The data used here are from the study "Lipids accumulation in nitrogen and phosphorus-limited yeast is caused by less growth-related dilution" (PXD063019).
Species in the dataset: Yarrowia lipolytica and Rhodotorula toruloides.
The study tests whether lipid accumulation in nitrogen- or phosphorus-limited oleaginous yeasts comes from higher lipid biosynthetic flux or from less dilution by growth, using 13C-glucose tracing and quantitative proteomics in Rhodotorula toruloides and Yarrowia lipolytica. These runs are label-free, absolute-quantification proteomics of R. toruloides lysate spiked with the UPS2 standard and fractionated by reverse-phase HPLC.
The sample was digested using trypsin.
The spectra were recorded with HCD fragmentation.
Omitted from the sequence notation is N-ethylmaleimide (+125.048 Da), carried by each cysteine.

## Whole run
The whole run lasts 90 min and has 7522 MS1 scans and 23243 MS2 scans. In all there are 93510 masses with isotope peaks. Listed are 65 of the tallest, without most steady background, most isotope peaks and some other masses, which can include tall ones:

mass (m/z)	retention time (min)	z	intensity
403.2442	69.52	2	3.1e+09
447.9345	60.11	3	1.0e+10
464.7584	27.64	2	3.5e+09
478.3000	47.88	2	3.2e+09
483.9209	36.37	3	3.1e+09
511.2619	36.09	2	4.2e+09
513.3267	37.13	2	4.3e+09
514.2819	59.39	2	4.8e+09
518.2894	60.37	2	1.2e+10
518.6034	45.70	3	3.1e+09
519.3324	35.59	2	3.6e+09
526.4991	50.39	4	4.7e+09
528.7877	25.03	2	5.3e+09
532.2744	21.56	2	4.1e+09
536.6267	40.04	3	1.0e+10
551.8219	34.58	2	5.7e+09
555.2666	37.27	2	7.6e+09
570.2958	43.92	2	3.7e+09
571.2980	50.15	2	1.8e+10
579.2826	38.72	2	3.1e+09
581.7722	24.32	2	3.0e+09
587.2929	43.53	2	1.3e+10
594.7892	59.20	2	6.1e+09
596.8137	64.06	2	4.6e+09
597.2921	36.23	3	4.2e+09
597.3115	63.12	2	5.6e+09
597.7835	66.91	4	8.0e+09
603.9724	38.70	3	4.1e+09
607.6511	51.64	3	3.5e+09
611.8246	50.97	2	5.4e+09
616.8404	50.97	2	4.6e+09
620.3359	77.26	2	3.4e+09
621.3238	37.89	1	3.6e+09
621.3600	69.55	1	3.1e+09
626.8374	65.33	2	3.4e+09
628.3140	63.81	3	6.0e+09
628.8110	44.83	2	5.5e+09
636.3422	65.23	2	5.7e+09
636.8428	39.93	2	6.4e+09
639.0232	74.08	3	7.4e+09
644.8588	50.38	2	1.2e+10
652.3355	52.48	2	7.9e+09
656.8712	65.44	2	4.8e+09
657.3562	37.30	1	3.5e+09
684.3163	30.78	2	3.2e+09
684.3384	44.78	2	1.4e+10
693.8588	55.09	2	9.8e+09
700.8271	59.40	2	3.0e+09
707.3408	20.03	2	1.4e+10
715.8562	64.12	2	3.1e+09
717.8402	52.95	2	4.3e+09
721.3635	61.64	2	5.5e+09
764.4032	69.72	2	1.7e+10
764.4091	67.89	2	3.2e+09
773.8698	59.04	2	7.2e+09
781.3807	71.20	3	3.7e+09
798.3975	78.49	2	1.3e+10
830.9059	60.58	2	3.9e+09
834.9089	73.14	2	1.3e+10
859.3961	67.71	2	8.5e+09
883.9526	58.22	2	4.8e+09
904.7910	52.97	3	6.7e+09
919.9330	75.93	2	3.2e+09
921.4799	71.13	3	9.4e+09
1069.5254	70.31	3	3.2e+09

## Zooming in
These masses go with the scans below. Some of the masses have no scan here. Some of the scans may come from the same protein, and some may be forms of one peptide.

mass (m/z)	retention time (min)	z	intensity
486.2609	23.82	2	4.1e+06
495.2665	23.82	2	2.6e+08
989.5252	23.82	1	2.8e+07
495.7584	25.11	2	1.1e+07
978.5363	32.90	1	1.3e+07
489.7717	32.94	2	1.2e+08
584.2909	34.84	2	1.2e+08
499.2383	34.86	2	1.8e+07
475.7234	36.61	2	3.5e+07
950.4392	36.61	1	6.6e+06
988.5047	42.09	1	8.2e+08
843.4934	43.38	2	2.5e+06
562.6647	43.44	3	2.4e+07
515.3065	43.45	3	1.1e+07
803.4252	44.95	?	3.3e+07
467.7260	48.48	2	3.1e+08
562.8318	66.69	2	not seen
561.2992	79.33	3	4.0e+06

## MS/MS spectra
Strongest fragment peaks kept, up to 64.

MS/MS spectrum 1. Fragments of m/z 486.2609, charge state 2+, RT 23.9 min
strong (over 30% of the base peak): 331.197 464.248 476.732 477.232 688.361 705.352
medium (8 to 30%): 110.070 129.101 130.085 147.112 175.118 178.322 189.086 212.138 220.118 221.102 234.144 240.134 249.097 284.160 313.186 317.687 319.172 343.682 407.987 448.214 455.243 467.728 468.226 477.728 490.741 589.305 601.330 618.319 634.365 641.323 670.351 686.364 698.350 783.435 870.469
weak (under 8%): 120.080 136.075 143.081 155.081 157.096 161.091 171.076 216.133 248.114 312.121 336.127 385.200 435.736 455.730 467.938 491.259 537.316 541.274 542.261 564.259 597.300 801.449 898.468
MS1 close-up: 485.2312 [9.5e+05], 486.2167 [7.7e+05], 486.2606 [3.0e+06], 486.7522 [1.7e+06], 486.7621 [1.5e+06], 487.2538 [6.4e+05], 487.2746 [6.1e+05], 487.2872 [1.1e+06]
Peptide call: TS(-h2o)LSNGVPSK
Est. probability: 0.35
Next best: TSLS(-h2o)NGVPSK - 0.35; T(-h2o)SLSNGVPSK - 0.05
The site of the modification is ambiguous.
Fragment annotation (first sequence): 147.112 -> y1; 234.144 -> y2; 331.197 -> y3; 601.330 -> y6; 688.361 -> y7; 801.449 -> y8; 870.469 -> y9; 435.736 -> y9²⁺; 171.076 -> b2; 284.160 -> b3; 542.261 -> b6; 641.323 -> b7; 129.101 -> y1-H2O; 130.085 -> y1-NH3; 216.133 -> y2-H2O; 313.186 -> y3-H2O; 670.351 -> y7-H2O; 783.435 -> y8-H2O; 143.081 -> a2

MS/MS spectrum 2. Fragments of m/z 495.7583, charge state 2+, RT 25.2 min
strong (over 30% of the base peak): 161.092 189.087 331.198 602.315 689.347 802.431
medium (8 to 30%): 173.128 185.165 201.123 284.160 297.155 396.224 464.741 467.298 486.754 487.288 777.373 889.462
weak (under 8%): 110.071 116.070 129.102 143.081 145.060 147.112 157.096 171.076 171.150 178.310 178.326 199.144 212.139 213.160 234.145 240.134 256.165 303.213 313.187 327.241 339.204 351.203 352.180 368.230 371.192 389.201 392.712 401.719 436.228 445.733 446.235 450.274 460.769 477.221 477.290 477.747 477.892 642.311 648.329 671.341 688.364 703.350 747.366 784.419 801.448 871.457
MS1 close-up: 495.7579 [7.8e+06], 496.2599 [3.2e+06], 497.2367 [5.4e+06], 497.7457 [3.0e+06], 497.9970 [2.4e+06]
Peptide call: TSLSN(deam)GVPSK
Est. probability: 0.99
Fragment annotation: 147.112 -> y1; 234.145 -> y2; 331.198 -> y3; 487.288 -> y5; 602.315 -> y6; 689.347 -> y7; 802.431 -> y8; 401.719 -> y8²⁺; 889.462 -> y9; 189.087 -> b2; 389.201 -> b4; 129.102 -> y1-H2O; 313.187 -> y3-H2O; 671.341 -> y7-H2O; 784.419 -> y8-H2O; 392.712 -> y8-H2O²⁺; 871.457 -> y9-H2O; 436.228 -> y9-H2O²⁺; 171.076 -> b2-H2O; 284.160 -> b3-H2O; 371.192 -> b4-H2O; 642.311 -> b7-H2O; 161.092 -> a2; 486.754 -> precursor-H2O²⁺; 157.096 -> internal-GV; 173.128 -> internal-SL-CO; 201.123 -> internal-SL

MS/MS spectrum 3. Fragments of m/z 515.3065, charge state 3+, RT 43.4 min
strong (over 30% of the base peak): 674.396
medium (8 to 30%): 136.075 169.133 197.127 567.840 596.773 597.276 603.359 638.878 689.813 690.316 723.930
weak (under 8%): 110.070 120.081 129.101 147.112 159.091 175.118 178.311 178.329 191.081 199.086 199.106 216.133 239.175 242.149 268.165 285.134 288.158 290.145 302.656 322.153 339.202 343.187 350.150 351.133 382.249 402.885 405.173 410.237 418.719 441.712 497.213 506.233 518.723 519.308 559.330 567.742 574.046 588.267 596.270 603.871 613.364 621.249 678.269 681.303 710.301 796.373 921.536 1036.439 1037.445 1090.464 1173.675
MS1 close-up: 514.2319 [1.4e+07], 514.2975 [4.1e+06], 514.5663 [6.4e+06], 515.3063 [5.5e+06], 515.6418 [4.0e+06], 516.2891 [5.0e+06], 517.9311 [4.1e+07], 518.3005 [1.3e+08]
Peptide call: PVAAAPVAAARPSPIR
Est. probability: 0.90
Fragment annotation: 175.118 -> y1; 519.308 -> y10²⁺; 567.840 -> y11²⁺; 603.359 -> y12²⁺; 638.878 -> y13²⁺; 674.396 -> y14²⁺; 723.930 -> y15²⁺; 197.127 -> b2; 268.165 -> b3; 339.202 -> b4; 410.237 -> b5; 921.536 -> y9-NH3; 559.330 -> y11-NH3²⁺; 169.133 -> a2; 242.149 -> internal-VAA

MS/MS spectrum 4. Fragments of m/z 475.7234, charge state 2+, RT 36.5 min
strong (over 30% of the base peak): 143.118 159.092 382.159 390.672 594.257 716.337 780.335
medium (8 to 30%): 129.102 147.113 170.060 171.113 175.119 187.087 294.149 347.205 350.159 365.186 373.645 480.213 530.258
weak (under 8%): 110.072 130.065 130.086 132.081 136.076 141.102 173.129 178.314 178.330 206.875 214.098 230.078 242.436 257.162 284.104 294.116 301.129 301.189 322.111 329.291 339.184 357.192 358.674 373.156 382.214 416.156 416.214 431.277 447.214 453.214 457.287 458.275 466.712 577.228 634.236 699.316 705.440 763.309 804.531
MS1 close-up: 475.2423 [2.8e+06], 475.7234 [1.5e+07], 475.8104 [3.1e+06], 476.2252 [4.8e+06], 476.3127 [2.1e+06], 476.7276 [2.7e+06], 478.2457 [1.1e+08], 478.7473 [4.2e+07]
Peptide call: GLWNDAM(ox)K
Est. probability: 0.99
Fragment annotation: 147.113 -> y1; 294.149 -> y2; 365.186 -> y3; 480.213 -> y4; 594.257 -> y5; 780.335 -> y6; 390.672 -> y6²⁺; 447.214 -> y7²⁺; 171.113 -> b2; 357.192 -> b3; 129.102 -> y1-H2O; 130.086 -> y1-NH3; 301.189 -> y3-CH4SO; 416.214 -> y4-CH4SO; 530.258 -> y5-CH4SO; 577.228 -> y5-NH3; 716.337 -> y6-CH4SO; 763.309 -> y6-NH3; 358.674 -> y6-CH4SO²⁺; 382.159 -> y6-NH3²⁺; 339.184 -> b3-H2O; 143.118 -> a2; 230.078 -> internal-ND; 301.129 -> internal-WN; 416.156 -> internal-WND; 159.092 -> imm. W

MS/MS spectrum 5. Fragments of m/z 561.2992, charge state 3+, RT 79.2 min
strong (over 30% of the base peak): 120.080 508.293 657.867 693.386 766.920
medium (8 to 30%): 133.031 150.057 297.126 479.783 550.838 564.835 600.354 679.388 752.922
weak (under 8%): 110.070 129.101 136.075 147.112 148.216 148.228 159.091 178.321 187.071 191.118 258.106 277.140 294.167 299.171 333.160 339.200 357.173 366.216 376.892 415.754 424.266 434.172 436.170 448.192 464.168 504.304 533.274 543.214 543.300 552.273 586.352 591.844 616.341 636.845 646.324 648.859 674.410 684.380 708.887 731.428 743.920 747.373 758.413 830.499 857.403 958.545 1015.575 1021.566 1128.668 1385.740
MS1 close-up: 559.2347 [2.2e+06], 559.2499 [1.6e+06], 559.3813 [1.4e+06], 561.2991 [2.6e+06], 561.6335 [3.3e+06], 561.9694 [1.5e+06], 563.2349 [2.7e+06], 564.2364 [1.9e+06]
Peptide call: HRPIGIGVQGLADAFM
Est. probability: 0.99
Fragment annotation: 150.057 -> y1; 297.126 -> y2; 294.167 -> b2; 504.304 -> b4; 674.410 -> b6; 731.428 -> b7; 366.216 -> b7²⁺; 830.499 -> b8; 415.754 -> b8²⁺; 479.783 -> b9²⁺; 1015.575 -> b10; 508.293 -> b10²⁺; 1128.668 -> b11; 564.835 -> b11²⁺; 600.354 -> b12²⁺; 657.867 -> b13²⁺; 693.386 -> b14²⁺; 766.920 -> b15²⁺; 277.140 -> b2-NH3; 591.844 -> b12-NH3²⁺; 648.859 -> b13-H2O²⁺; 684.380 -> b14-H2O²⁺; 758.413 -> b15-NH3²⁺; 187.071 -> internal-AD; 258.106 -> internal-ADA; 299.171 -> internal-QGL; 424.266 -> internal-RPIG; 110.070 -> imm. H; 120.080 -> imm. F

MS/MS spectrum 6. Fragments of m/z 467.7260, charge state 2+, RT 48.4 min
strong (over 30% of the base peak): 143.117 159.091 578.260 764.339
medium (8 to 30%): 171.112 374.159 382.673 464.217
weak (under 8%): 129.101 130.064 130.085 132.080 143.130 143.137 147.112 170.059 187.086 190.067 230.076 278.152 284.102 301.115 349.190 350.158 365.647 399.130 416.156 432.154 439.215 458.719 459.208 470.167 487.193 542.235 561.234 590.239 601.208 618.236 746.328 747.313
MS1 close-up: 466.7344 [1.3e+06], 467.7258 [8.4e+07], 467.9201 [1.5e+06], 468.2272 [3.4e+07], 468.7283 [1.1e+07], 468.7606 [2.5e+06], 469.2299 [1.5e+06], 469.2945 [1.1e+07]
Relative to scan 4, this peptide measures about 15.99 Da lighter. Recurring here: that scan's b2 and y1. Shifted by that mass: that scan's y2 to 278.152, y3 to 349.190, y4 to 464.217, y5 to 578.260, y6 to 764.339.
Peptide call: GLWNDAMK
Est. probability: 0.99
Fragment annotation: 147.112 -> y1; 278.152 -> y2; 349.190 -> y3; 464.217 -> y4; 578.260 -> y5; 764.339 -> y6; 382.673 -> y6²⁺; 439.215 -> y7²⁺; 171.112 -> b2; 129.101 -> y1-H2O; 130.085 -> y1-NH3; 561.234 -> y5-NH3; 746.328 -> y6-H2O; 747.313 -> y6-NH3; 374.159 -> y6-NH3²⁺; 143.117 -> a2; 458.719 -> precursor-H2O²⁺; 459.208 -> precursor-NH3²⁺; 230.076 -> internal-ND; 301.115 -> internal-NDA; 416.156 -> internal-WND; 432.154 -> internal-NDAM; 487.193 -> internal-WNDA; 159.091 -> imm. W

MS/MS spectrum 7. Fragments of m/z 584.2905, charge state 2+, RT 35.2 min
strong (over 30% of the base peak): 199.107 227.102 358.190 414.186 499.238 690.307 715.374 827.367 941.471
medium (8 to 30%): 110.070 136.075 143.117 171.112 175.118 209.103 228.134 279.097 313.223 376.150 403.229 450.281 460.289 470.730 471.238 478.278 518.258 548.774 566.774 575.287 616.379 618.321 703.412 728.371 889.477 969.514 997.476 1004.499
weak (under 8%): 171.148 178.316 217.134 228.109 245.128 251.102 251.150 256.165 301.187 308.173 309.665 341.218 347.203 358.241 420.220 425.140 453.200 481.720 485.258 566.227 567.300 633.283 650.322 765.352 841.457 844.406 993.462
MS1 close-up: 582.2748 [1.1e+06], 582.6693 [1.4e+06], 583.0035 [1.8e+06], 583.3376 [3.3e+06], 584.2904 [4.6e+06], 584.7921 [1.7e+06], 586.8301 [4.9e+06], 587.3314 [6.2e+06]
Peptide call: AVGIHGDDIDR
Est. probability: 0.99
Fragment annotation: 175.118 -> y1; 403.229 -> y3; 518.258 -> y4; 633.283 -> y5; 690.307 -> y6; 827.367 -> y7; 414.186 -> y7²⁺; 470.730 -> y8²⁺; 997.476 -> y9; 499.238 -> y9²⁺; 548.774 -> y10²⁺; 171.112 -> b2; 228.134 -> b3; 341.218 -> b4; 478.278 -> b5; 650.322 -> b7; 765.352 -> b8; 993.462 -> b10; 143.117 -> a2; 313.223 -> a4; 450.281 -> a5; 575.287 -> precursor-H2O²⁺; 251.150 -> internal-IH; 308.173 -> internal-GIH; 425.140 -> internal-HGDD; 110.070 -> imm. H

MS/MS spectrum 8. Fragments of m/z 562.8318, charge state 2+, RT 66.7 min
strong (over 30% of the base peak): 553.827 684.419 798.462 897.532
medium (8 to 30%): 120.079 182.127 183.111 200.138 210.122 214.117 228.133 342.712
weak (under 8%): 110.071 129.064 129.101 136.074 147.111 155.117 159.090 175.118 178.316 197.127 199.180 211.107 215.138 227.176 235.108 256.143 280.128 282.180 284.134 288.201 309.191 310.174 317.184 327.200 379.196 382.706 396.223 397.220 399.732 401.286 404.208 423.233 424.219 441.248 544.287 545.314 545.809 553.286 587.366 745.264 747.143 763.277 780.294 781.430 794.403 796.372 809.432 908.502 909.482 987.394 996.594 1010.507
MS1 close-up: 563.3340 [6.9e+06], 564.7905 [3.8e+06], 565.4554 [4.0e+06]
Peptide call: QVVNPWLLR
Est. probability: 0.99
Fragment annotation: 175.118 -> y1; 288.201 -> y2; 401.286 -> y3; 587.366 -> y4; 684.419 -> y5; 342.712 -> y5²⁺; 798.462 -> y6; 399.732 -> y6²⁺; 897.532 -> y7; 996.594 -> y8; 228.133 -> b2; 327.200 -> b3; 441.248 -> b4; 781.430 -> y6-NH3; 210.122 -> b2-H2O; 211.107 -> b2-NH3; 309.191 -> b3-H2O; 310.174 -> b3-NH3; 423.233 -> b4-H2O; 424.219 -> b4-NH3; 200.138 -> a2; 553.827 -> precursor-H2O²⁺; 199.180 -> internal-LL-CO; 214.117 -> internal-VN; 227.176 -> internal-LL; 397.220 -> internal-PWL; 159.090 -> imm. W

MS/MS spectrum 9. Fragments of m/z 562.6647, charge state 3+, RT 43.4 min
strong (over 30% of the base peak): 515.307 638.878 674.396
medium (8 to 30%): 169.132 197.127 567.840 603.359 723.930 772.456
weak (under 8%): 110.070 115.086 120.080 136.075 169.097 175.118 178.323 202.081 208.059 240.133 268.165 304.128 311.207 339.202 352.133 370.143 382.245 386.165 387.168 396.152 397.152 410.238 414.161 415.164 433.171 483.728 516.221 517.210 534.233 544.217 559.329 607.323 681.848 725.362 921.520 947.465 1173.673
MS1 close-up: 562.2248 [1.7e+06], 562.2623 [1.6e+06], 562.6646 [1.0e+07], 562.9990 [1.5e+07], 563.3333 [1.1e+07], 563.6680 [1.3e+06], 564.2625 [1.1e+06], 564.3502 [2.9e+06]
Against scan 3, the neutral mass is about 142.07 Da heavier. The two peak together, so the shorter may have broken off the longer in the ion source. Recurring here: scan 3's y1, y11²⁺, y12²⁺, y13²⁺, y14²⁺ and y15²⁺. Moved by the same mass: that scan's b2 to 339.202 (b4 here), b3 to 410.238 (b5 here).
Peptide call: AAPVAAAPVAAARPSPIR
Est. probability: 0.90
Fragment annotation: 175.118 -> y1; 567.840 -> y11²⁺; 603.359 -> y12²⁺; 638.878 -> y13²⁺; 674.396 -> y14²⁺; 723.930 -> y15²⁺; 772.456 -> y16²⁺; 515.307 -> y16³⁺; 240.133 -> b3; 339.202 -> b4; 410.238 -> b5; 559.329 -> b13²⁺; 921.520 -> y9-NH3; 115.086 -> a2; 311.207 -> a4; 382.245 -> a5; 169.097 -> internal-AP; 169.132 -> internal-PV-CO; 197.127 -> internal-PV; 268.165 -> internal-APV

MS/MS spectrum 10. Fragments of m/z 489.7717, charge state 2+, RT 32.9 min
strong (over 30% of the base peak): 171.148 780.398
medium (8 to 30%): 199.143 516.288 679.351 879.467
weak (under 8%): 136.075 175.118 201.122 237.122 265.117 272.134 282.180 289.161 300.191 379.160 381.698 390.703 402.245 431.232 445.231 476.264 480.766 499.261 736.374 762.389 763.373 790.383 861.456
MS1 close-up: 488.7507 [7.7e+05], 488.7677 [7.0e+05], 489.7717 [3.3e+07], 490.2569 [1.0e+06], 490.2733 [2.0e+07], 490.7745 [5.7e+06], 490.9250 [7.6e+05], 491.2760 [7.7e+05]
Peptide call: VVTYNLNR
Est. probability: 0.99
Fragment annotation: 175.118 -> y1; 289.161 -> y2; 402.245 -> y3; 516.288 -> y4; 679.351 -> y5; 780.398 -> y6; 390.703 -> y6²⁺; 879.467 -> y7; 199.143 -> b2; 300.191 -> b3; 272.134 -> y2-NH3; 499.261 -> y4-NH3; 762.389 -> y6-H2O; 763.373 -> y6-NH3; 381.698 -> y6-H2O²⁺; 861.456 -> y7-H2O; 431.232 -> y7-H2O²⁺; 282.180 -> b3-H2O; 171.148 -> a2; 480.766 -> precursor-H2O²⁺; 201.122 -> internal-VT; 237.122 -> internal-TY-CO; 265.117 -> internal-TY; 379.160 -> internal-TYN; 136.075 -> imm. Y

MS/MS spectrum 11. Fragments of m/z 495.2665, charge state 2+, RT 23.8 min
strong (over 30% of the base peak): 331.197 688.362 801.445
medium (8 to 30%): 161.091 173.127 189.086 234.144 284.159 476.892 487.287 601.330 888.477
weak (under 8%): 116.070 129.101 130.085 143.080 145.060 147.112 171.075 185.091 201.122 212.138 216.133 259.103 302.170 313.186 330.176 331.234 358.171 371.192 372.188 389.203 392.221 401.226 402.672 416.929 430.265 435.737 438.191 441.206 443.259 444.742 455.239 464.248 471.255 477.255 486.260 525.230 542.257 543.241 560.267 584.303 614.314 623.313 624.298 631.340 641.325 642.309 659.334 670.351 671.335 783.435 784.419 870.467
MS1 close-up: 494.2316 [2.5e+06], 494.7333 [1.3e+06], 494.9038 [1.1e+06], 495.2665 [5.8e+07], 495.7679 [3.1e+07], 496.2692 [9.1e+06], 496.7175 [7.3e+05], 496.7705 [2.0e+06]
Relative to scan 2, this peptide measures about 0.98 Da lighter. Shared peaks include scan 2's b2, b4, y1, y2, y3 and y5. Moved by the same mass, divided by the ion's charge: that scan's y6 to 601.330, y7 to 688.362, y8 to 801.445, y8²⁺ to 401.226, y9 to 888.477.
Peptide call: TSLSNGVPSK
Est. probability: 0.99
Fragment annotation: 147.112 -> y1; 234.144 -> y2; 331.197 -> y3; 430.265 -> y4; 487.287 -> y5; 601.330 -> y6; 688.362 -> y7; 801.445 -> y8; 401.226 -> y8²⁺; 888.477 -> y9; 444.742 -> y9²⁺; 189.086 -> b2; 302.170 -> b3; 389.203 -> b4; 560.267 -> b6; 659.334 -> b7; 129.101 -> y1-H2O; 130.085 -> y1-NH3; 216.133 -> y2-H2O; 313.186 -> y3-H2O; 584.303 -> y6-NH3; 670.351 -> y7-H2O; 671.335 -> y7-NH3; 783.435 -> y8-H2O; 784.419 -> y8-NH3; 392.221 -> y8-H2O²⁺; 870.467 -> y9-H2O; 435.737 -> y9-H2O²⁺; 171.075 -> b2-H2O; 284.159 -> b3-H2O; 371.192 -> b4-H2O; 542.257 -> b6-H2O; 543.241 -> b6-NH3; 641.325 -> b7-H2O; 642.309 -> b7-NH3; 161.091 -> a2; 631.340 -> a7; 486.260 -> precursor-H2O²⁺; 173.127 -> internal-SL-CO; 185.091 -> internal-PS; 201.122 -> internal-SL; 259.103 -> internal-SNG; 358.171 -> internal-SNGV; 372.188 -> internal-LSNG

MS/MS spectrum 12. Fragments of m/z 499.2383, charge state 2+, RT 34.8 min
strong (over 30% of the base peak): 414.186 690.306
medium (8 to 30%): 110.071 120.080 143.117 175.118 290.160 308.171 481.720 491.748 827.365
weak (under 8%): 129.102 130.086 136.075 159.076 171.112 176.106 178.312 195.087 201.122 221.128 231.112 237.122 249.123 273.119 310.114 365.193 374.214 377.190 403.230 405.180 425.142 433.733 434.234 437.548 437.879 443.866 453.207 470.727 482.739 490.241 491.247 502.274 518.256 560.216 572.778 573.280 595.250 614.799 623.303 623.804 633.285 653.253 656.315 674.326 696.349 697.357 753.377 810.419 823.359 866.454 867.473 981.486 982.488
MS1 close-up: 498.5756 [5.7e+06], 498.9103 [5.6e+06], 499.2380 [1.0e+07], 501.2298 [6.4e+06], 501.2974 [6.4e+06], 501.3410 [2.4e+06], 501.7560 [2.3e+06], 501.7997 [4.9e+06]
Against scan 7, the neutral mass is about 170.10 Da lighter. The two peak together, so the shorter may have broken off the longer in the ion source. The peaks in common include that scan's y1, y3, y4, y5, y6, y7, y7²⁺ and y8²⁺. Shifted by that mass: that scan's b4 to 171.112 (b2 here), b5 to 308.171 (b3 here), b8 to 595.250 (b6 here), b10 to 823.359 (b8 here).
Peptide call: GIHGDDIDR
Est. probability: 0.99
Fragment annotation: 175.118 -> y1; 403.230 -> y3; 518.256 -> y4; 633.285 -> y5; 690.306 -> y6; 827.365 -> y7; 414.186 -> y7²⁺; 470.727 -> y8²⁺; 171.112 -> b2; 308.171 -> b3; 365.193 -> b4; 595.250 -> b6; 823.359 -> b8; 273.119 -> y2-NH3; 405.180 -> y7-H2O²⁺; 290.160 -> b3-H2O; 143.117 -> a2; 195.087 -> internal-HG; 310.114 -> internal-HGD; 425.142 -> internal-HGDD; 110.071 -> imm. H

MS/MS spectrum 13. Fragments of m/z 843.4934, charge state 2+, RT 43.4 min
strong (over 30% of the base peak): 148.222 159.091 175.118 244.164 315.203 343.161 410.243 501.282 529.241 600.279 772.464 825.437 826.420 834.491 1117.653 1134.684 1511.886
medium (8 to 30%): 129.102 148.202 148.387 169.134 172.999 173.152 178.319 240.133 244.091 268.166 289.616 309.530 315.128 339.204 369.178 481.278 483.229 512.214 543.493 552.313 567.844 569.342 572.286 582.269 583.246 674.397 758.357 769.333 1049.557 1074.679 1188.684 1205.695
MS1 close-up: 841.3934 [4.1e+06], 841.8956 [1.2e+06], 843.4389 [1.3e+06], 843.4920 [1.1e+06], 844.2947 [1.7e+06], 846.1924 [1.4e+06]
Same neutral mass as scan 9, at another charge and at about the same time. The peaks in common include scan 9's b3, b4, b5, y1, y11²⁺, y14²⁺ and y16²⁺.
Peptide call: AAPVAAAPVAAARPSPIR
Est. probability: 0.90
Fragment annotation: 175.118 -> y1; 569.342 -> y5; 1134.684 -> y11; 567.844 -> y11²⁺; 1205.695 -> y12; 674.397 -> y14²⁺; 772.464 -> y16²⁺; 240.133 -> b3; 339.204 -> b4; 410.243 -> b5; 481.278 -> b6; 552.313 -> b7; 1117.653 -> b13; 1511.886 -> b17; 1188.684 -> y12-NH3; 834.491 -> precursor-H2O²⁺; 268.166 -> internal-APV

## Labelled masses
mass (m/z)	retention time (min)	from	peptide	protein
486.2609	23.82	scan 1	TS(-h2o)LSNGVPSK (only a guess)	Ribonucleoside-diphosphate reductase (A0A2S9ZXT2), if the peptide is right
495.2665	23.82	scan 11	TSLSNGVPSK	Ribonucleoside-diphosphate reductase (A0A2S9ZXT2)
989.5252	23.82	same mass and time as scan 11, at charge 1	TSLSNGVPSK	Ribonucleoside-diphosphate reductase (A0A2S9ZXT2)
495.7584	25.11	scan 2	TSLSN(deam)GVPSK	Ribonucleoside-diphosphate reductase (A0A2S9ZXT2)
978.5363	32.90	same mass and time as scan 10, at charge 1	VVTYNLNR	Ribonucleoside-diphosphate reductase (A0A2S9ZXT2)
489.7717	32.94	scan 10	VVTYNLNR	Ribonucleoside-diphosphate reductase (A0A2S9ZXT2)
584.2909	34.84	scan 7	AVGIHGDDIDR	Ribonucleoside-diphosphate reductase (A0A2S9ZXT2)
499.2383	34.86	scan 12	GIHGDDIDR	Ribonucleoside-diphosphate reductase (A0A2S9ZXT2)
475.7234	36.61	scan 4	GLWNDAM(ox)K	Ribonucleoside-diphosphate reductase (A0A2S9ZXT2)
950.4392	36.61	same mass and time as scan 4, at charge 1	GLWNDAM(ox)K	Ribonucleoside-diphosphate reductase (A0A2S9ZXT2)
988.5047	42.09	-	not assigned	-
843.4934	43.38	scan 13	AAPVAAAPVAAARPSPIR	Ribonucleoside-diphosphate reductase (A0A2S9ZXT2)
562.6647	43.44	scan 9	AAPVAAAPVAAARPSPIR	Ribonucleoside-diphosphate reductase (A0A2S9ZXT2)
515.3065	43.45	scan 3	PVAAAPVAAARPSPIR	Ribonucleoside-diphosphate reductase (A0A2S9ZXT2)
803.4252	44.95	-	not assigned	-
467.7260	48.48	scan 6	GLWNDAMK	Ribonucleoside-diphosphate reductase (A0A2S9ZXT2)
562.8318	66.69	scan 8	QVVNPWLLR	Ribonucleoside-diphosphate reductase (A0A2S9ZXT2)
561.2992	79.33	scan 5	HRPIGIGVQGLADAFM	Ribonucleoside-diphosphate reductase (A0A2S9ZXT2)

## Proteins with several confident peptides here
- Scans 2, 3, 4, 5, 6, 7, 8, 9, 10, 11, 12 and 13: 9 peptides of Ribonucleoside-diphosphate reductase (AAT19DRAFT_11290, A0A2S9ZXT2). These scans cover residues 176-186, 472-479, 498-513, 646-654, 660-667, 779-796 and 805-814 of its 932 residues. Scan 1 may belong here too.